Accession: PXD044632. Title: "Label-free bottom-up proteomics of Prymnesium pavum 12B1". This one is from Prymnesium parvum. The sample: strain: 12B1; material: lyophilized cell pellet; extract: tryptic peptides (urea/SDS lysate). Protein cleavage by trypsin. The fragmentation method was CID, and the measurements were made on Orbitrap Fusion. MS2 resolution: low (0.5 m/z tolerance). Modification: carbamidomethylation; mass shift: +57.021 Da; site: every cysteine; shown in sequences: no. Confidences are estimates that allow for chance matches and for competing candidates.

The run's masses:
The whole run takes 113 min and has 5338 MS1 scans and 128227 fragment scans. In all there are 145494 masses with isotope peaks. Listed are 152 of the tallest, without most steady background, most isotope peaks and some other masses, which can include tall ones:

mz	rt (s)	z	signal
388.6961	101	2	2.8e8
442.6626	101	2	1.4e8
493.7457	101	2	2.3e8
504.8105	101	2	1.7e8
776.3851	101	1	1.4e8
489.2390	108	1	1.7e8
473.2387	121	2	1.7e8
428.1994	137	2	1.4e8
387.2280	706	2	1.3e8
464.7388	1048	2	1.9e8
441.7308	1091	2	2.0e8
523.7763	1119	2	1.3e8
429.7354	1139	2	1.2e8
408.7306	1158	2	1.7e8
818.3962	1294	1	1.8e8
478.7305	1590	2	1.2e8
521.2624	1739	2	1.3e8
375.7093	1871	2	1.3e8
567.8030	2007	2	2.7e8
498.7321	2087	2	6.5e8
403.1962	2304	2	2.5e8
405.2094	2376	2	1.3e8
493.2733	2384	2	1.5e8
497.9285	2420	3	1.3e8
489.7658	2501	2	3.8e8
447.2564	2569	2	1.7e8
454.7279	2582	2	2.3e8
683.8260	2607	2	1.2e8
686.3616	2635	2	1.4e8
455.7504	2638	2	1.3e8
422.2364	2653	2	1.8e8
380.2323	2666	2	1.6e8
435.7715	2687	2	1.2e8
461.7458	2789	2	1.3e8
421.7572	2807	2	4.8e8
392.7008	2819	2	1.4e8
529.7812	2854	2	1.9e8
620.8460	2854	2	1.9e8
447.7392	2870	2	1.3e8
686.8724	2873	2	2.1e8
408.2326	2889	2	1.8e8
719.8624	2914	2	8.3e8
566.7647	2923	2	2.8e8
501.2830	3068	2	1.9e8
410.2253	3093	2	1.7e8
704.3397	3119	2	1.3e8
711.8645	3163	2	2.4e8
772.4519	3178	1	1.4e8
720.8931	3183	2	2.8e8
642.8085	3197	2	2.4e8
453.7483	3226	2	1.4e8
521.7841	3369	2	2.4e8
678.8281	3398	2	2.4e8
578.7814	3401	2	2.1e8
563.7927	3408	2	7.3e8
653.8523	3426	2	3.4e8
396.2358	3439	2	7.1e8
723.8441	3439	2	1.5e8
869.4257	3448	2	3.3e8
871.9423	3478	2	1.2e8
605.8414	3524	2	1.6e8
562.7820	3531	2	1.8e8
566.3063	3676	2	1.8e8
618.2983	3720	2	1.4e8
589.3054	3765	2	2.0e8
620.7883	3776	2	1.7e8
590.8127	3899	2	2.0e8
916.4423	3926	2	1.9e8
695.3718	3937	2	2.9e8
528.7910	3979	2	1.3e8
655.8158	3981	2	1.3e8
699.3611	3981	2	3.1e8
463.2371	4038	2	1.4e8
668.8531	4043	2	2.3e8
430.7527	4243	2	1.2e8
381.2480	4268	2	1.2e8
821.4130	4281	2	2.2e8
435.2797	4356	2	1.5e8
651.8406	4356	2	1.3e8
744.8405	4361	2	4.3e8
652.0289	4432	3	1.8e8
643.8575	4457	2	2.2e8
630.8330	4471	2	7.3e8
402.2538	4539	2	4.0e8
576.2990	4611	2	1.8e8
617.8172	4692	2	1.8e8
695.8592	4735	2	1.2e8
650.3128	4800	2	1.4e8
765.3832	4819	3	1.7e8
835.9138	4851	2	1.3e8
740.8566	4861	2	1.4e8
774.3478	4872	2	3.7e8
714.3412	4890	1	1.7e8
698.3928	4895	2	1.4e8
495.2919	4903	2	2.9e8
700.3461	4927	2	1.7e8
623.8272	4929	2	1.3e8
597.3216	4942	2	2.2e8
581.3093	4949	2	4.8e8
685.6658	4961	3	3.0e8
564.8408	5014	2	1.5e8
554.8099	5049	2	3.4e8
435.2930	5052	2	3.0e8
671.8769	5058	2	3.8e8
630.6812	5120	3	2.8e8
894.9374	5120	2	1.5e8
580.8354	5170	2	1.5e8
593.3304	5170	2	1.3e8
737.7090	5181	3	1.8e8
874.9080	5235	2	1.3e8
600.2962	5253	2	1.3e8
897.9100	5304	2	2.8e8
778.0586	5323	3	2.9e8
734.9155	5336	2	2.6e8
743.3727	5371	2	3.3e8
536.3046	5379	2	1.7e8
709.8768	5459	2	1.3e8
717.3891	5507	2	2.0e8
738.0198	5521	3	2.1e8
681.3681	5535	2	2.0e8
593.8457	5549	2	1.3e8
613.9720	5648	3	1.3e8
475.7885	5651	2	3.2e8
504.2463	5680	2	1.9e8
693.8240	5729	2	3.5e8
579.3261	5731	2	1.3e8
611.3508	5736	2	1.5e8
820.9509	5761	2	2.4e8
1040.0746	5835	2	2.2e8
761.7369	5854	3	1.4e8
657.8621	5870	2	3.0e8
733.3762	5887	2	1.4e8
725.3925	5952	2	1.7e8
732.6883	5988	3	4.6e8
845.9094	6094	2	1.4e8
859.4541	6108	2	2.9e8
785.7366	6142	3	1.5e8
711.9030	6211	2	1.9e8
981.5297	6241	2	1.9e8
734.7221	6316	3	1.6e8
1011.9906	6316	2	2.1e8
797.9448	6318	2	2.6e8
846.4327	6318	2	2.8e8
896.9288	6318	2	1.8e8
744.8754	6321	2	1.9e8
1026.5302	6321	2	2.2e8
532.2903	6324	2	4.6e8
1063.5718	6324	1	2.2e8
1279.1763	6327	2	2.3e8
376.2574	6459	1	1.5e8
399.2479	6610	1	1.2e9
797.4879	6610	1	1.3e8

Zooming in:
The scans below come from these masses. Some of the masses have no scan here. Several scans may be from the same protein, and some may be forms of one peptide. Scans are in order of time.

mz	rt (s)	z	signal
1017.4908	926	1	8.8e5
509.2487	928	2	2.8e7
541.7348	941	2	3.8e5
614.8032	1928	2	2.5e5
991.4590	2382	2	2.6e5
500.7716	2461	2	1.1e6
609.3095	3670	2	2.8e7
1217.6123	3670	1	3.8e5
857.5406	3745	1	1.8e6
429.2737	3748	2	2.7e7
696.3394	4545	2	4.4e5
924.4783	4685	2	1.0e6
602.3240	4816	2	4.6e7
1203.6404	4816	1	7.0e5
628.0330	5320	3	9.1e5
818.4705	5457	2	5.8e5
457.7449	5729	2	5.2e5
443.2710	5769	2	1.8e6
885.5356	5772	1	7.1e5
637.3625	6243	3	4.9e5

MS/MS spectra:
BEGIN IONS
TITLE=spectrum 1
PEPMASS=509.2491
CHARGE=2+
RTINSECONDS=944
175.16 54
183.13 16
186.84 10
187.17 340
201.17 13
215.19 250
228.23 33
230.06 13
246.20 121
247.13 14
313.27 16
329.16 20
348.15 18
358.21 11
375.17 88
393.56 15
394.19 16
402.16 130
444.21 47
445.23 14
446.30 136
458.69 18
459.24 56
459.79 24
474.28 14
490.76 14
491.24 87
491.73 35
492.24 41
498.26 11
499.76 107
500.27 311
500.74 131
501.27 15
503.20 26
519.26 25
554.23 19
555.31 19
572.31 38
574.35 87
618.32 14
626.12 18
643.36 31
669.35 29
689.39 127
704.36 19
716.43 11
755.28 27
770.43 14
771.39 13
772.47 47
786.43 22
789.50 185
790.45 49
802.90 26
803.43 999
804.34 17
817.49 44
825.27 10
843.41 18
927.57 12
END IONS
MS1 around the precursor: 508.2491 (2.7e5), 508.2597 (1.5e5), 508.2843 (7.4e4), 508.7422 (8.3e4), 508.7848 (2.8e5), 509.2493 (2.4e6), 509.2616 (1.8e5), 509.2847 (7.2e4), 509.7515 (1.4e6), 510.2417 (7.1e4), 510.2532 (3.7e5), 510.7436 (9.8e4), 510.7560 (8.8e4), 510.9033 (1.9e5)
Interpretation: TLNDQAEAR
How sure: firm, 99%
Also possible: none in contention
Labelled peaks:
175.16 y1
246.20 y2
375.17 y3
446.30 y4
574.35 y5
689.39 y6
803.43 y7
402.16 y7^2+
215.19 b2
444.21 b4
572.31 b5
643.36 b6
772.47 b7
228.23 y2-H2O
786.43 y7-NH3
755.28 b7-NH3
187.17 a2
500.27 precursor-H2O^2+
445.23 b4 13C
804.34 y7 13C

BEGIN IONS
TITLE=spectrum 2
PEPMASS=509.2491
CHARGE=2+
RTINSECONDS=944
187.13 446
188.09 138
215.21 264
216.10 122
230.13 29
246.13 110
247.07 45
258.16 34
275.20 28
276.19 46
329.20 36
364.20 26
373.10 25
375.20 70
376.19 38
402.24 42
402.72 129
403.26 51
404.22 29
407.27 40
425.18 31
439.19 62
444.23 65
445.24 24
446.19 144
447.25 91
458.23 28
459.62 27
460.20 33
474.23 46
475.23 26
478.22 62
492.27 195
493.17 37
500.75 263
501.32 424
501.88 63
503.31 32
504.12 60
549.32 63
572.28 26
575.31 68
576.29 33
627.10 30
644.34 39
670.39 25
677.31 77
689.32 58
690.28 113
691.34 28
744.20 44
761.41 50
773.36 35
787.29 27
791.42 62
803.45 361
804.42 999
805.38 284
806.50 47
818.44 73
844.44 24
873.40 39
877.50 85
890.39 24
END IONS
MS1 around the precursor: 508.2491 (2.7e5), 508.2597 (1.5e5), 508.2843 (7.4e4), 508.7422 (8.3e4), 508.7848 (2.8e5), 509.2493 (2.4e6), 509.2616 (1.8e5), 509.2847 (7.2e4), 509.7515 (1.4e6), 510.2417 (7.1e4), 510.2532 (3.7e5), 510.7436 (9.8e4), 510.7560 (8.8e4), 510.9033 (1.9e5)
The same precursor as scan 1 and at about the same time. The peaks in common include that scan's b2, b4, b5, y2, y3, y4, y6 and y7.
Interpretation: TLNDQAEAR
How sure: firm, 99%
Also possible: none in contention
Labelled peaks:
246.13 y2
375.20 y3
446.19 y4
689.32 y6
803.45 y7
215.21 b2
329.20 b3
444.23 b4
572.28 b5
187.13 a2
445.24 b4 13C

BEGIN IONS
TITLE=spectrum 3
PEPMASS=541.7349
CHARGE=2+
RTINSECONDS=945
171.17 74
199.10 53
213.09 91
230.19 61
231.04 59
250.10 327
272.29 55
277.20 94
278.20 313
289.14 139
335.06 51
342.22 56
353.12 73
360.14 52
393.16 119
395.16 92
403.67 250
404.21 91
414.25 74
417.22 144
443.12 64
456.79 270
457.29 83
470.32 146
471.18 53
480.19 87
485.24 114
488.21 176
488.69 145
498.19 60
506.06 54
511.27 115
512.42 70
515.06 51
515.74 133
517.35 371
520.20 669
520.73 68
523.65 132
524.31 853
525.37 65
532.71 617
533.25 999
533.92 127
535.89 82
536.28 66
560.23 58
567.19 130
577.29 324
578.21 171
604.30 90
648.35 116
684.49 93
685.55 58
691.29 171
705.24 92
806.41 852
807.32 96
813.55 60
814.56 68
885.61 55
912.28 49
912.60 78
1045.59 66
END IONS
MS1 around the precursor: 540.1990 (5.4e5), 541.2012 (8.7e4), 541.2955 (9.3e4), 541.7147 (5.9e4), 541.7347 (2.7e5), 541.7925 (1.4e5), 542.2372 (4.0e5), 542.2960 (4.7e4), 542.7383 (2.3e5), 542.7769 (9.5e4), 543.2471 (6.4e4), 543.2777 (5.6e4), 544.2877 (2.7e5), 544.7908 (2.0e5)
Interpretation: EFTQCQNR
How sure: firm, 99%
Also possible: none in contention
Labelled peaks:
289.14 y2
417.22 y3
577.29 y4
705.24 y5
353.12 y5^2+
806.41 y6
403.67 y6^2+
277.20 b2
506.06 b4
272.29 y2-NH3
560.23 y4-NH3
360.14 b3-H2O
488.21 b4-H2O
648.35 b5-H2O
532.71 precursor-H2O^2+
807.32 y6 13C

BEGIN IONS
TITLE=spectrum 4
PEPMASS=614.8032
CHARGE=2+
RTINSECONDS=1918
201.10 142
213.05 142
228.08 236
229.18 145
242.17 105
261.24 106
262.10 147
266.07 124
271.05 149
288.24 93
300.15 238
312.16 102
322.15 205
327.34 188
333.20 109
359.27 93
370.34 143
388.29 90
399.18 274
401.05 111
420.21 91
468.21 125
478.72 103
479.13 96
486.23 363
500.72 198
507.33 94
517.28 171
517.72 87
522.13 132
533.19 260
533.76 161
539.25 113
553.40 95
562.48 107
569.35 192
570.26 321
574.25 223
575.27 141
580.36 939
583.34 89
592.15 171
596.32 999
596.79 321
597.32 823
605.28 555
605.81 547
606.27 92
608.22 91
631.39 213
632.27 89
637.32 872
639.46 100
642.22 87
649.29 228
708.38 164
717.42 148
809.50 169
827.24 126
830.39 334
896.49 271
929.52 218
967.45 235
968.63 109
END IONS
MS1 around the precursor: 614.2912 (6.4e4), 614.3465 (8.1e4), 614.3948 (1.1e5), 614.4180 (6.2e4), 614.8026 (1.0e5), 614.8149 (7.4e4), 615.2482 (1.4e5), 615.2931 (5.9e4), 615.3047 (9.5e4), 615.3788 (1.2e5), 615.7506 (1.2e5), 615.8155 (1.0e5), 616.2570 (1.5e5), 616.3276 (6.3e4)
Interpretation: FNASTAGPPPNR
How sure: firm, 99%
Also possible: none in contention
Labelled peaks:
580.36 y5
637.32 y6
708.38 y7
809.50 y8
896.49 y9
967.45 y10
262.10 b2
333.20 b3
420.21 b4
649.29 b7
574.25 b6-H2O
605.81 precursor-H2O^2+
968.63 y10 13C

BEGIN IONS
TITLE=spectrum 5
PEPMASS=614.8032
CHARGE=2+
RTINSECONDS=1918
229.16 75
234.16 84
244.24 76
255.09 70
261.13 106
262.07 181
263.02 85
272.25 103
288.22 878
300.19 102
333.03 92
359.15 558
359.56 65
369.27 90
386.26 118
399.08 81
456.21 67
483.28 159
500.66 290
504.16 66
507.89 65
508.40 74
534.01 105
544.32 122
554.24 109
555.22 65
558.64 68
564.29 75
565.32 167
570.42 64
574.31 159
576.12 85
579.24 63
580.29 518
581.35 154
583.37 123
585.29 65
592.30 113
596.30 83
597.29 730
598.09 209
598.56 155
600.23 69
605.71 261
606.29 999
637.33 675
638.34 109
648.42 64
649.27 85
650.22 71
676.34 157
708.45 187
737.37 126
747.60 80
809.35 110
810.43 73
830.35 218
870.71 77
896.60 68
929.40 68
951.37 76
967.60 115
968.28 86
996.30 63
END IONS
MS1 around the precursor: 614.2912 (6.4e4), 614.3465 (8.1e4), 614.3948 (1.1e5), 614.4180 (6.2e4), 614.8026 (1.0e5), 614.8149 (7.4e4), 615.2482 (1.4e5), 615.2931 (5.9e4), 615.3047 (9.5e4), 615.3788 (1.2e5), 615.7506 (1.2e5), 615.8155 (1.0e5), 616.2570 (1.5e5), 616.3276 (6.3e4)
Same precursor as scan 4 and at about the same time. The peaks in common include that scan's b3, b7, y5, y6, y7, y8, y9 and y10.
Interpretation: FNASTAGPPPNR
How sure: firm, 99%
Also possible: none in contention
Labelled peaks:
386.26 y3
483.28 y4
580.29 y5
637.33 y6
708.45 y7
809.35 y8
896.60 y9
967.60 y10
262.07 b2
333.03 b3
592.30 b6
649.27 b7
244.24 b2-H2O
504.16 b5-NH3
574.31 b6-H2O
234.16 a2
564.29 a6
606.29 precursor-H2O^2+
581.35 y5 13C
638.34 y6 13C
810.43 y8 13C

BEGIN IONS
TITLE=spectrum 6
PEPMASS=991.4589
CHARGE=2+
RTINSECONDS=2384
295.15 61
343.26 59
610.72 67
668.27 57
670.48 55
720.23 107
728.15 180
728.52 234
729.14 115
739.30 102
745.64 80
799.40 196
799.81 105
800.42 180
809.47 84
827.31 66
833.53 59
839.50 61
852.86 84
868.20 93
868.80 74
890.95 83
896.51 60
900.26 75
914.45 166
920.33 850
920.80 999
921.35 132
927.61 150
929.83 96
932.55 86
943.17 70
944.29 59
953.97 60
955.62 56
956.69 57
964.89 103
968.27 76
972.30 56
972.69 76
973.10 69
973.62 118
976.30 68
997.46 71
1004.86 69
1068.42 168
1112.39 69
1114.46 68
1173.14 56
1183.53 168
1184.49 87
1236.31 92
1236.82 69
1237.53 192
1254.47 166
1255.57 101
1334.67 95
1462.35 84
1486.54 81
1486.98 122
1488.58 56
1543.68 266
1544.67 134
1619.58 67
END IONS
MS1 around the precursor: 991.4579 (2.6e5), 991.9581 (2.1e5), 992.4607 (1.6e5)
Interpretation: AAPAQGGGEEEADAPQASVAR
How sure: firm, 99%
Also possible: none in contention
Labelled peaks:
728.52 y7
799.40 y8
914.45 y9
1114.46 y11
1486.54 y15
1543.68 y16
920.80 y19^2+
739.30 b9
997.46 b11
1068.42 b12
1183.53 b13
1254.47 b14
896.51 y9-H2O
827.31 y17-H2O^2+
1237.53 b14-NH3
1619.58 b18-H2O
1184.49 b13 13C
1255.57 b14 13C
1544.67 y16 13C

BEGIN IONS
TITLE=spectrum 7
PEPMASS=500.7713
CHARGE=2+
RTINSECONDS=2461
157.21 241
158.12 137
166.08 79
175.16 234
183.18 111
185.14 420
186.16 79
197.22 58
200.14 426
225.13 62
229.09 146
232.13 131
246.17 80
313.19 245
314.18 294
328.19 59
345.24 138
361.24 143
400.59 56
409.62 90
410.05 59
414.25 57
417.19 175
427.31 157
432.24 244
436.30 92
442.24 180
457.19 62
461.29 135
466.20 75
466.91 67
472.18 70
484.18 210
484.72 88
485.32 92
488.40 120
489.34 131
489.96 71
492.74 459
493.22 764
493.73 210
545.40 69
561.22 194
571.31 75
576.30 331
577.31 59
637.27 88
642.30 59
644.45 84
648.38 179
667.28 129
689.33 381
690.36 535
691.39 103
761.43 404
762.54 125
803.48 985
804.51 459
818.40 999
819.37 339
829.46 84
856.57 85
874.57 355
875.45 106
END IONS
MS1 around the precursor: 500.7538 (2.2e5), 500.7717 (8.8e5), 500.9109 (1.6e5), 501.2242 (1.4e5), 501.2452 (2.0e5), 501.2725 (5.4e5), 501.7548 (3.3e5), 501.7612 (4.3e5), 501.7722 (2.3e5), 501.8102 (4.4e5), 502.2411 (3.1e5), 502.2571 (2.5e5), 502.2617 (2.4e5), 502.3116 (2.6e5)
Interpretation: unknown

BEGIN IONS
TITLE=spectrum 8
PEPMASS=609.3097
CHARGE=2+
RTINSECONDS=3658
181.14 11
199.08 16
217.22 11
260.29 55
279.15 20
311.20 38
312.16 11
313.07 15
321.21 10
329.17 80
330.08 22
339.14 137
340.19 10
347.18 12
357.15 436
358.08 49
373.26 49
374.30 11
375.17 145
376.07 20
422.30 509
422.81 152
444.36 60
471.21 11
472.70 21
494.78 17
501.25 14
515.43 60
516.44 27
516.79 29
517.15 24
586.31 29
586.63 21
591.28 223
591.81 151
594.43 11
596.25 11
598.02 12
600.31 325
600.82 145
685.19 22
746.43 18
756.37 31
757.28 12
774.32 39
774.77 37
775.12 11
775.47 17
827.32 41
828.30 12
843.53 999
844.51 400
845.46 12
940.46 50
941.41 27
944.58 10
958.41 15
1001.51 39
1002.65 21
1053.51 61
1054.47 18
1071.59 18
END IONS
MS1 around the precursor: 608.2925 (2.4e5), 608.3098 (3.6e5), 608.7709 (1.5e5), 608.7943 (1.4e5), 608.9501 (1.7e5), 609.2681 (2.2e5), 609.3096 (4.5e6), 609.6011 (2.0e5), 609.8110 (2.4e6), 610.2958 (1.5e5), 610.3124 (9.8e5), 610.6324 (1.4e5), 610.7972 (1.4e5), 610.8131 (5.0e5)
Interpretation: ESGTPCAAALLK
How sure: firm, 99%
Also possible: none in contention
Labelled peaks:
260.29 y2
373.26 y3
444.36 y4
515.43 y5
586.31 y6
843.53 y8
422.30 y8^2+
472.70 y9^2+
1001.51 y10
375.17 b4
774.32 b8
357.15 b4-H2O
685.19 b7-H2O
756.37 b8-H2O
827.32 b9-H2O
940.46 b10-H2O
1053.51 b11-H2O
600.31 precursor-H2O^2+
358.08 b4-H2O 13C
374.30 y3 13C
376.07 b4 13C
516.44 y5 13C
757.28 b8-H2O 13C
828.30 b9-H2O 13C
844.51 y8 13C
941.41 b10-H2O 13C
1002.65 y10 13C
1054.47 b11-H2O 13C

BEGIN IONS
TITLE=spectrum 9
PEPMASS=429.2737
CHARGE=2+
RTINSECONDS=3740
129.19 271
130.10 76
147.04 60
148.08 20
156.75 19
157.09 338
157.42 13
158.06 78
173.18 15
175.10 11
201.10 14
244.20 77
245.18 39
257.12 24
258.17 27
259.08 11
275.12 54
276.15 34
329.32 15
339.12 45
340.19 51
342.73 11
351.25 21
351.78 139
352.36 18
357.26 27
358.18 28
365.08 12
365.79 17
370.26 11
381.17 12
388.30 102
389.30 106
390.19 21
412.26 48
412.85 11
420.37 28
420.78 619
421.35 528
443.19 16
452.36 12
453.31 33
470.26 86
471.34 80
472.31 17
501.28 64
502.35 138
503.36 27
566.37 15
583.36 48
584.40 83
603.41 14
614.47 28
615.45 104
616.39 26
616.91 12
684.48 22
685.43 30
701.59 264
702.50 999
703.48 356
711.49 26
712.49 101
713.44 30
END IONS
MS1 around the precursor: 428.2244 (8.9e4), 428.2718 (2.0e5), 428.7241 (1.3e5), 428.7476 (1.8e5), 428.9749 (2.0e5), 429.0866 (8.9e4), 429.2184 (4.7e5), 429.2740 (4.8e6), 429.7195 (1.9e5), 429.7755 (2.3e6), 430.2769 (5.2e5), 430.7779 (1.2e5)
Interpretation: GVSLLLQK
How sure: firm, 99%
Also possible: none in contention
Labelled peaks:
147.04 y1
275.12 y2
388.30 y3
501.28 y4
614.47 y5
701.59 y6
351.25 y6^2+
157.09 b2
244.20 b3
357.26 b4
470.26 b5
583.36 b6
711.49 b7
257.12 y2-H2O
258.17 y2-NH3
684.48 y6-NH3
339.12 b4-H2O
420.37 precursor-H2O^2+

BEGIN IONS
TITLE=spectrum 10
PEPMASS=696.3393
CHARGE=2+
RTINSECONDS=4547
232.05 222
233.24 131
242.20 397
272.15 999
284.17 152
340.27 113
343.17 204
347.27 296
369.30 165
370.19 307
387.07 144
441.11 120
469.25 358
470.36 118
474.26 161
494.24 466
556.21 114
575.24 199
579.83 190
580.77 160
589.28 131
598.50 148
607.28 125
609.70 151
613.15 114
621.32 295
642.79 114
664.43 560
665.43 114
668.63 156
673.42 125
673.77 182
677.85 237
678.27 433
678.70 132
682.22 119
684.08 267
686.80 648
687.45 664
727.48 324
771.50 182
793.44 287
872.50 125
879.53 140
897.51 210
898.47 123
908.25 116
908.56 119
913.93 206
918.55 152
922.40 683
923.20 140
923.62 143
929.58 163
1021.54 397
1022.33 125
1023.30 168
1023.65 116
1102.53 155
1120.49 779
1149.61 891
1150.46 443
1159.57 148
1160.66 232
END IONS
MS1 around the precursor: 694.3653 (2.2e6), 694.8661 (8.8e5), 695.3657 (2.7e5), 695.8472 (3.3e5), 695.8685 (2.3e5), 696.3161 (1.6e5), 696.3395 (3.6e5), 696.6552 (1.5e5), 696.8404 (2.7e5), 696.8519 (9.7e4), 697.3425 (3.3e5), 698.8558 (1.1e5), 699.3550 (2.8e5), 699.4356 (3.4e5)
Interpretation: LAALDSEAFSDPR
How sure: firm, 99%
Also possible: none in contention
Labelled peaks:
272.15 y2
387.07 y3
474.26 y4
621.32 y5
908.56 y8
1023.30 y9
369.30 b4
771.50 b8
918.55 b9
1120.49 b11
1102.53 b11-H2O
687.45 precursor-H2O^2+

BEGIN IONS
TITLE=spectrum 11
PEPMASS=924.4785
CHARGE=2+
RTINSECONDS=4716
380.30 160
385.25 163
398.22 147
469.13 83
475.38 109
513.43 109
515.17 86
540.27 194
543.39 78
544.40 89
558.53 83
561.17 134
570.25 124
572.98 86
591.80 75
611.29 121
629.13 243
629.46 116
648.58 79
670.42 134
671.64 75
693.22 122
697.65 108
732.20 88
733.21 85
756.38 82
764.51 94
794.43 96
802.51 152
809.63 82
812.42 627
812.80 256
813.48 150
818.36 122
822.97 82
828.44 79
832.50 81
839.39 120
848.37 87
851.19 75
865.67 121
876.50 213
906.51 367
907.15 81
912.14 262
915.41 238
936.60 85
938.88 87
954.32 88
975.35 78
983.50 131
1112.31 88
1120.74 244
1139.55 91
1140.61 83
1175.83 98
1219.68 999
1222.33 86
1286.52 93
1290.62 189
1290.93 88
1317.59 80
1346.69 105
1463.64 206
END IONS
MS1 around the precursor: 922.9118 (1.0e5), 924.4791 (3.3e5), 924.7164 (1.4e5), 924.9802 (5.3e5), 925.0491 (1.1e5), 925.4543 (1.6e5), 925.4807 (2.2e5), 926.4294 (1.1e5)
Interpretation: DAAAASAAPADAPAALGAPLR
How sure: good, 90%
Also possible: none in contention
Labelled peaks:
385.25 y3
513.43 y5
865.67 y9
936.60 y10
1219.68 y13
1290.62 y14
629.13 b8
983.50 b12
1463.64 b18
848.37 y9-NH3
469.13 b6-H2O
540.27 b7-H2O
611.29 b8-H2O
1317.59 b16-H2O
915.41 precursor-H2O^2+

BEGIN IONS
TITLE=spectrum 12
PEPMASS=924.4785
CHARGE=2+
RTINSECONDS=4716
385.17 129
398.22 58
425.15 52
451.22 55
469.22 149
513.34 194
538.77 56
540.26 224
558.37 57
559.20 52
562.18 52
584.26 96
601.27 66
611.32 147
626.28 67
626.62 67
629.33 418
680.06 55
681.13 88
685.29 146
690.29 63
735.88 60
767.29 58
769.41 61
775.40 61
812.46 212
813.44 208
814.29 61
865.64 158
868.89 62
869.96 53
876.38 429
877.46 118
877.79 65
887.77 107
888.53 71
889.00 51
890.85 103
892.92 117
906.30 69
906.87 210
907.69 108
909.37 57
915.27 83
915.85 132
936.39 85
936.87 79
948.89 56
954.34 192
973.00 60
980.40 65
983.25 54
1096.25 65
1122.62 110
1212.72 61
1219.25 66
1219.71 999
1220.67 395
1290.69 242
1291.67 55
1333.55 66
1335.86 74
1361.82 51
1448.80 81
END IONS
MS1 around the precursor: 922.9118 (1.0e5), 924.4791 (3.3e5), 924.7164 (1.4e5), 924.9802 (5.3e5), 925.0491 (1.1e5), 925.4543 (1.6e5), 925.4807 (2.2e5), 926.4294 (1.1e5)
The same precursor as scan 11 and at about the same time. Recurring here: scan 11's b8, y3, y5, y9, y13 and y14.
Interpretation: DAAAASAAPADAPAALGAPLR
How sure: firm, 99%
Also possible: none in contention
Labelled peaks:
385.17 y3
513.34 y5
626.28 y6
865.64 y9
1122.62 y12
1219.71 y13
1290.69 y14
1361.82 y15
1448.80 y16
558.37 b7
629.33 b8
469.22 b6-H2O
540.26 b7-H2O
611.32 b8-H2O
601.27 a8
769.41 a10
915.27 precursor-H2O^2+
1220.67 y13 13C
1291.67 y14 13C

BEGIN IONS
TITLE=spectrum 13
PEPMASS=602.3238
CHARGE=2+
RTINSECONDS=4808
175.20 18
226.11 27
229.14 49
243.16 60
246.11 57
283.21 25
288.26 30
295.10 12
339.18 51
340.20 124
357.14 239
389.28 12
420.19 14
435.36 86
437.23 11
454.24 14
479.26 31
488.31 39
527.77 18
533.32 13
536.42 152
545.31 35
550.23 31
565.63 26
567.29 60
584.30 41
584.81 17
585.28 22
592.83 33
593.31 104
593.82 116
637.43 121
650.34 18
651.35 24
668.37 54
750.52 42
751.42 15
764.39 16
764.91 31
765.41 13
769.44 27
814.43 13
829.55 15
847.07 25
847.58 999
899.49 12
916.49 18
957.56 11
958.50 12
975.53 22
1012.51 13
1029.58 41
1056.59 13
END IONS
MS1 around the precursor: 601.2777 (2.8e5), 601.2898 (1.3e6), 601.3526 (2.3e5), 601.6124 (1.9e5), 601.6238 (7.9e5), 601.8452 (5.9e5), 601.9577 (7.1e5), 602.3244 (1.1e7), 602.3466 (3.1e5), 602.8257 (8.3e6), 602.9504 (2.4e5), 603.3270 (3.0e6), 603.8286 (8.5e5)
Interpretation: GGNQPLTTFLR
How sure: firm, 99%
Also possible: none in contention
Labelled peaks:
175.20 y1
288.26 y2
435.36 y3
536.42 y4
637.43 y5
750.52 y6
847.58 y7
975.53 y8
488.31 y8^2+
545.31 y9^2+
229.14 b3
357.14 b4
454.24 b5
567.29 b6
668.37 b7
769.44 b8
916.49 b9
1029.58 b10
339.18 b4-H2O
340.20 b4-NH3
550.23 b6-NH3
651.35 b7-NH3
593.31 precursor-H2O^2+

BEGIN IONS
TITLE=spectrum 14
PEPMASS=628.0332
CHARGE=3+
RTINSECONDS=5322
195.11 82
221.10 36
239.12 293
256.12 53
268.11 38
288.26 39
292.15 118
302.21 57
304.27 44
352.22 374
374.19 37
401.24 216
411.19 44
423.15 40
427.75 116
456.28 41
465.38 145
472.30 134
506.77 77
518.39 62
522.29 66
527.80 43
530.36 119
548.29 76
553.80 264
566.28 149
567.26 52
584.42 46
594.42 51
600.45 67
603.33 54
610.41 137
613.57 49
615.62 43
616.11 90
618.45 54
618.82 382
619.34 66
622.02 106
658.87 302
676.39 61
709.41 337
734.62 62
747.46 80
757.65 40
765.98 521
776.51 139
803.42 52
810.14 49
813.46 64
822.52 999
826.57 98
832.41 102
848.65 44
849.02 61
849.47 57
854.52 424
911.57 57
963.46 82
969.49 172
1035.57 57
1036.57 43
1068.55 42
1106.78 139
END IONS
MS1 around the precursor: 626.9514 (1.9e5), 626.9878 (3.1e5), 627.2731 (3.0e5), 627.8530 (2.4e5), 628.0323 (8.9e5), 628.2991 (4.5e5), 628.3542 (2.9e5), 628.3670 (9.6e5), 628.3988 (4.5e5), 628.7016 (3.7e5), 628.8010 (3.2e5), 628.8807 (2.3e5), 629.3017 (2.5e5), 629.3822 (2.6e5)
Interpretation: THLLTPIPYVFKPISR
How sure: firm, 99%
Also possible: none in contention
Labelled peaks:
472.30 y4
600.45 y5
747.46 y6
1106.78 y9
553.80 y9^2+
610.41 y10^2+
658.87 y11^2+
709.41 y12^2+
765.98 y13^2+
822.52 y14^2+
239.12 b2
352.22 b3
465.38 b4
566.28 b5
776.51 b7
854.52 b15^2+
221.10 b2-H2O
548.29 b5-H2O
622.02 precursor-H2O^3+
567.26 b5 13C

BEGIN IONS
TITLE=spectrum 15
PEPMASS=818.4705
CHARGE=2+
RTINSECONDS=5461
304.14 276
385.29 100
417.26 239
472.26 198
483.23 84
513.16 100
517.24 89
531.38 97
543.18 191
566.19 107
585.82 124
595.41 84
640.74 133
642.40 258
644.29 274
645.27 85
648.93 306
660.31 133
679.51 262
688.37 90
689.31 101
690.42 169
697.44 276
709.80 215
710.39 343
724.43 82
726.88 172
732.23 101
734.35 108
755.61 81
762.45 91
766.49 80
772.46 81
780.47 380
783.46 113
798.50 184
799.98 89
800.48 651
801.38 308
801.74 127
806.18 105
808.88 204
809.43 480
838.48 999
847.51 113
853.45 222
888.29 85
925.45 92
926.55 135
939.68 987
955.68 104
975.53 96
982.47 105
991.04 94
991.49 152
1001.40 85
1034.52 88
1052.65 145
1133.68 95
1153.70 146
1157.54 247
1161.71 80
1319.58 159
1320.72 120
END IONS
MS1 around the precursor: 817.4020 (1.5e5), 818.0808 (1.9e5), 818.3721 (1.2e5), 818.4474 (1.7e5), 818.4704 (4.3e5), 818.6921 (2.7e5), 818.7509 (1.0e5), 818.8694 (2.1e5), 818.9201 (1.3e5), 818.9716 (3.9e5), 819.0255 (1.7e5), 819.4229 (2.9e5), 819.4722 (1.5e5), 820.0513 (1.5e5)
Interpretation: VAALQTLTPVPDALAR
How sure: good, 90%
Also possible: none in contention
Labelled peaks:
642.40 y6
838.48 y8
939.68 y9
1052.65 y10
1153.70 y11
483.23 b5
697.44 b7
798.50 b8
679.51 b7-H2O
780.47 b8-H2O
724.43 y7-NH3 or y14-H2O^2+
809.43 precursor-H2O^2+

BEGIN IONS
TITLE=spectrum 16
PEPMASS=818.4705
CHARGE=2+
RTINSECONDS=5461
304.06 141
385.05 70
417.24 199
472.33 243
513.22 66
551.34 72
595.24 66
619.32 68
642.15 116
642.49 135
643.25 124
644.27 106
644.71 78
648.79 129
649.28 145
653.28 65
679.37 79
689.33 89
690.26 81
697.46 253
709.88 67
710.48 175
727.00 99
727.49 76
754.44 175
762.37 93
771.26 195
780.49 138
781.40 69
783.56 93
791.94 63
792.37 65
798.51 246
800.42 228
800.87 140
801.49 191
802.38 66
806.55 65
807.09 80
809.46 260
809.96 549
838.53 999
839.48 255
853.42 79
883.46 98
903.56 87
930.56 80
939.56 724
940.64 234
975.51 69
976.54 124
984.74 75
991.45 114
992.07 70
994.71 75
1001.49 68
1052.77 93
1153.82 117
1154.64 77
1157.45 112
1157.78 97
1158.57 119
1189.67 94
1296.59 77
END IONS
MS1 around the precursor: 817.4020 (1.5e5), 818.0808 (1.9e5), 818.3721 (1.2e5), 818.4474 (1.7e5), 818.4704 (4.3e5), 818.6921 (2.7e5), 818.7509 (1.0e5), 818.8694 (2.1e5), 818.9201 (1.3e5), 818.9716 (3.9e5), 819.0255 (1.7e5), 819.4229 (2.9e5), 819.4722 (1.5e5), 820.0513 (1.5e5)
The same precursor as scan 15 and at about the same time. Shared peaks include scan 15's b7, b8, y6, y8, y9, y10 and y11.
Interpretation: VAALQTLTPVPDALAR
How sure: good, 90%
Also possible: none in contention
Labelled peaks:
642.49 y6
838.53 y8
939.56 y9
1052.77 y10
1153.82 y11
697.46 b7
798.51 b8
994.71 b10
679.37 b7-H2O
780.49 b8-H2O
976.54 b10-H2O
1189.67 b12-NH3
809.46 precursor-H2O^2+
839.48 y8 13C
940.64 y9 13C
1154.64 y11 13C

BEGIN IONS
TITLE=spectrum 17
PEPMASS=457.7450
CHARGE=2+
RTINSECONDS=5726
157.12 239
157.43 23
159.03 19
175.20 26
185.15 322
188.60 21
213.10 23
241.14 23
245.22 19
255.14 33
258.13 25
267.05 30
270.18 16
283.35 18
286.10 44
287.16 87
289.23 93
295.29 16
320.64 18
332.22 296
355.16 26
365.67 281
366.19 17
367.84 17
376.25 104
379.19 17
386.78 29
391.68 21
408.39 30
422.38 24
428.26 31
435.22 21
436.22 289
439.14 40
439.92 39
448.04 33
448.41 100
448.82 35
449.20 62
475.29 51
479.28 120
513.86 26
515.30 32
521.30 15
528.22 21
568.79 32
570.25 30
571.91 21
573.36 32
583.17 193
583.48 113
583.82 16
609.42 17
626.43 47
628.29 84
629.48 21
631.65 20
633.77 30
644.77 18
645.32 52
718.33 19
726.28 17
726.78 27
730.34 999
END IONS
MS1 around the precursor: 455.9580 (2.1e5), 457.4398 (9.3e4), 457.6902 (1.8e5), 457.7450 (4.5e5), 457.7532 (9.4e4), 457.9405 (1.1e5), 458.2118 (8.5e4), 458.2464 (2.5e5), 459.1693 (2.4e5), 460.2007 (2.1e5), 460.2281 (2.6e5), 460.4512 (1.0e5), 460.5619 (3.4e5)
Interpretation: ALFFFNR
How sure: firm, 99%
Also possible: none in contention
Labelled peaks:
175.20 y1
289.23 y2
436.22 y3
583.17 y4
730.34 y5
365.67 y5^2+
185.15 b2
332.22 b3
479.28 b4
626.43 b5
157.12 a2 or y1-H2O

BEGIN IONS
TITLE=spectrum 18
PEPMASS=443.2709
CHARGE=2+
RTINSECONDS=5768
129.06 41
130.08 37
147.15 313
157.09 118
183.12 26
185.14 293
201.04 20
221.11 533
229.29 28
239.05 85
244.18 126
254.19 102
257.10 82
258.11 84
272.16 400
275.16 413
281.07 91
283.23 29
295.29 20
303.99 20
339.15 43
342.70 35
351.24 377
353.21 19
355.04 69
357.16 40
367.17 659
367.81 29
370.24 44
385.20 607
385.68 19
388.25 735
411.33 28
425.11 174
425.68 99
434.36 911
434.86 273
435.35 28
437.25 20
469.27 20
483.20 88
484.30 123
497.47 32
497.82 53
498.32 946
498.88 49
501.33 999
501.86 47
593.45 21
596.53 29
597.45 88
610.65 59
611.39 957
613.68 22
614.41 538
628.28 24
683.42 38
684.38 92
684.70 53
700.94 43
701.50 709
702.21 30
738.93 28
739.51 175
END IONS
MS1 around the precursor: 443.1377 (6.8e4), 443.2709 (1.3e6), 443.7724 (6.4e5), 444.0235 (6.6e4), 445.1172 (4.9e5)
Compared with scan 9, the neutral mass is about 27.99 Da heavier. Recurring here: that scan's y1, y2, y3, y4, y5, y6 and y6^2+. Moved by the same mass: scan 9's b2 to 185.14, b3 to 272.16, b4 to 385.20, b5 to 498.32, b6 to 611.39.
Interpretation: [Formyl]-GVSLLLQK
How sure: good, 90%
Also possible: none in contention
Labelled peaks:
147.15 y1
275.16 y2
388.25 y3
501.33 y4
614.41 y5
701.50 y6
351.24 y6^2+
185.14 b2
272.16 b3
385.20 b4
498.32 b5
611.39 b6
739.51 b7
257.10 y2-H2O
258.11 y2-NH3
370.24 y3-H2O
484.30 y4-NH3
597.45 y5-NH3
683.42 y6-H2O
684.38 y6-NH3
254.19 b3-H2O
593.45 b6-H2O
157.09 a2
244.18 a3
434.36 precursor-H2O^2+

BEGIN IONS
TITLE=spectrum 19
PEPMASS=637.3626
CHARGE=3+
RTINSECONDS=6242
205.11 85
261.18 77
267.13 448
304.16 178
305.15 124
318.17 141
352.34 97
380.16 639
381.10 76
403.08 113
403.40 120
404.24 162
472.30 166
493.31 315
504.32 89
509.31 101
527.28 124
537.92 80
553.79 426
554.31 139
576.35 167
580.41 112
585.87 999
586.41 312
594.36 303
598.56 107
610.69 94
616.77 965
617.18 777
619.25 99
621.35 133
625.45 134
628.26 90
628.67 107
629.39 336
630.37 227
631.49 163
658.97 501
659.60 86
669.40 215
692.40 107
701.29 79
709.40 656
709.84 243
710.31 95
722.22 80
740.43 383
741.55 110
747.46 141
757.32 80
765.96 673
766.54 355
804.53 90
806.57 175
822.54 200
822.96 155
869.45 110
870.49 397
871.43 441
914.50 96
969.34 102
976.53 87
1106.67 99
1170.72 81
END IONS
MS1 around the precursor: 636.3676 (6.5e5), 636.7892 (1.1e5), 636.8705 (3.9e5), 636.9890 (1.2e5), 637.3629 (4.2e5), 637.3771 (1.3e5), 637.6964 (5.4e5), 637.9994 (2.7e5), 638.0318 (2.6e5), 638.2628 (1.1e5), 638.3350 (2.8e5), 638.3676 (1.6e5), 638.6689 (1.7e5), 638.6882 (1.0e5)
Against scan 14, the neutral mass is about 27.99 Da heavier. Shared peaks include that scan's y6, y9, y9^2+, y10^2+, y11^2+, y12^2+, y13^2+ and y14^2+. Moved by the same mass: scan 14's b2 to 267.13, b3 to 380.16, b4 to 493.31, b5 to 594.36, b7 to 804.53.
Interpretation: [Formyl]-THLLTPIPYVFKPISR
How sure: fair, 80%
Also possible: something else, speculative, 20%
Labelled peaks:
472.30 y4
747.46 y6
1106.67 y9
553.79 y9^2+
610.69 y10^2+
658.97 y11^2+
709.40 y12^2+
765.96 y13^2+
822.54 y14^2+
267.13 b2
380.16 b3
493.31 b4
594.36 b5
804.53 b7
576.35 b5-H2O
381.10 b3 13C

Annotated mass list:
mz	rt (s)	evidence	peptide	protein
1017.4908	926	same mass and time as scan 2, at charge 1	TLNDQAEAR	Ribosomal protein L19 (A0AB34J593)
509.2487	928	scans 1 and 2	TLNDQAEAR	Ribosomal protein L19 (A0AB34J593)
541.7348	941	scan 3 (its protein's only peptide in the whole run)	EFTQCQNR	Uncharacterized protein (A0AB34IX15) (rests on one peptide)
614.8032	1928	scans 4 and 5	FNASTAGPPPNR	FAD-binding PCMH-type domain-containing protein (A0AB34IX54)
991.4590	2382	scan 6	AAPAQGGGEEEADAPQASVAR	EGF-like domain-containing protein (A0AB34JST6)
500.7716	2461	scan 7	not assigned	-
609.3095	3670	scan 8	ESGTPCAAALLK	60S ribosomal protein L21 (A0AB34JQV8)
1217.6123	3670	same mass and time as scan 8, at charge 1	ESGTPCAAALLK	60S ribosomal protein L21 (A0AB34JQV8)
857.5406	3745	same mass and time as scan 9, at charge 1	GVSLLLQK	Ribosomal protein L19 (A0AB34J593)
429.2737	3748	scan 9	GVSLLLQK	Ribosomal protein L19 (A0AB34J593)
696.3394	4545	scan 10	LAALDSEAFSDPR	HEAT repeat domain-containing protein (A0AB34JMR2)
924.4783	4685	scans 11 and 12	DAAAASAAPADAPAALGAPLR	EGF-like domain-containing protein (A0AB34JST6)
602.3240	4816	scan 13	GGNQPLTTFLR	60S ribosomal protein L21 (A0AB34JQV8)
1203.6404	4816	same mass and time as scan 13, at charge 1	GGNQPLTTFLR	60S ribosomal protein L21 (A0AB34JQV8)
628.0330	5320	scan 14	THLLTPIPYVFKPISR	60S ribosomal protein L21 (A0AB34JQV8)
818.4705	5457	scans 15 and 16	VAALQTLTPVPDALAR	HEAT repeat domain-containing protein (A0AB34JMR2)
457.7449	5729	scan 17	ALFFFNR	FAD-binding PCMH-type domain-containing protein (A0AB34IX54)
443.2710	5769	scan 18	[Formyl]-GVSLLLQK	Ribosomal protein L19 (A0AB34J593)
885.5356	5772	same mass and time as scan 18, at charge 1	[Formyl]-GVSLLLQK	Ribosomal protein L19 (A0AB34J593)
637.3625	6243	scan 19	[Formyl]-THLLTPIPYVFKPISR (uncertain)	60S ribosomal protein L21 (A0AB34JQV8), if the peptide is right

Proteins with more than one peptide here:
- Scans 1, 2, 9 and 18: 2 peptides of Ribosomal protein L19 (AB1Y20_005230, A0AB34J593). These scans cover residues 2-9 and 155-163 of its 220 residues.
- Scans 4, 5 and 17: 2 peptides of FAD-binding PCMH-type domain-containing protein (AB1Y20_007268, A0AB34IX54). These scans cover residues 295-306 and 416-422 of its 618 residues.
- Scans 6, 11 and 12: 2 peptides of EGF-like domain-containing protein (AB1Y20_018781, A0AB34JST6). These scans cover residues 138-158 and 1376-1396 of its 2459 residues.
- Scans 8, 13 and 14: 3 peptides of 60S ribosomal protein L21 (AB1Y20_018162, A0AB34JQV8). These scans cover residues 39-49, 138-149 and 171-186 of its 190 residues. Scan 19 may belong here too.
- Scans 10, 15 and 16: 2 peptides of HEAT repeat domain-containing protein (AB1Y20_017839, A0AB34JMR2). These scans cover residues 75-90 and 147-159 of its 275 residues.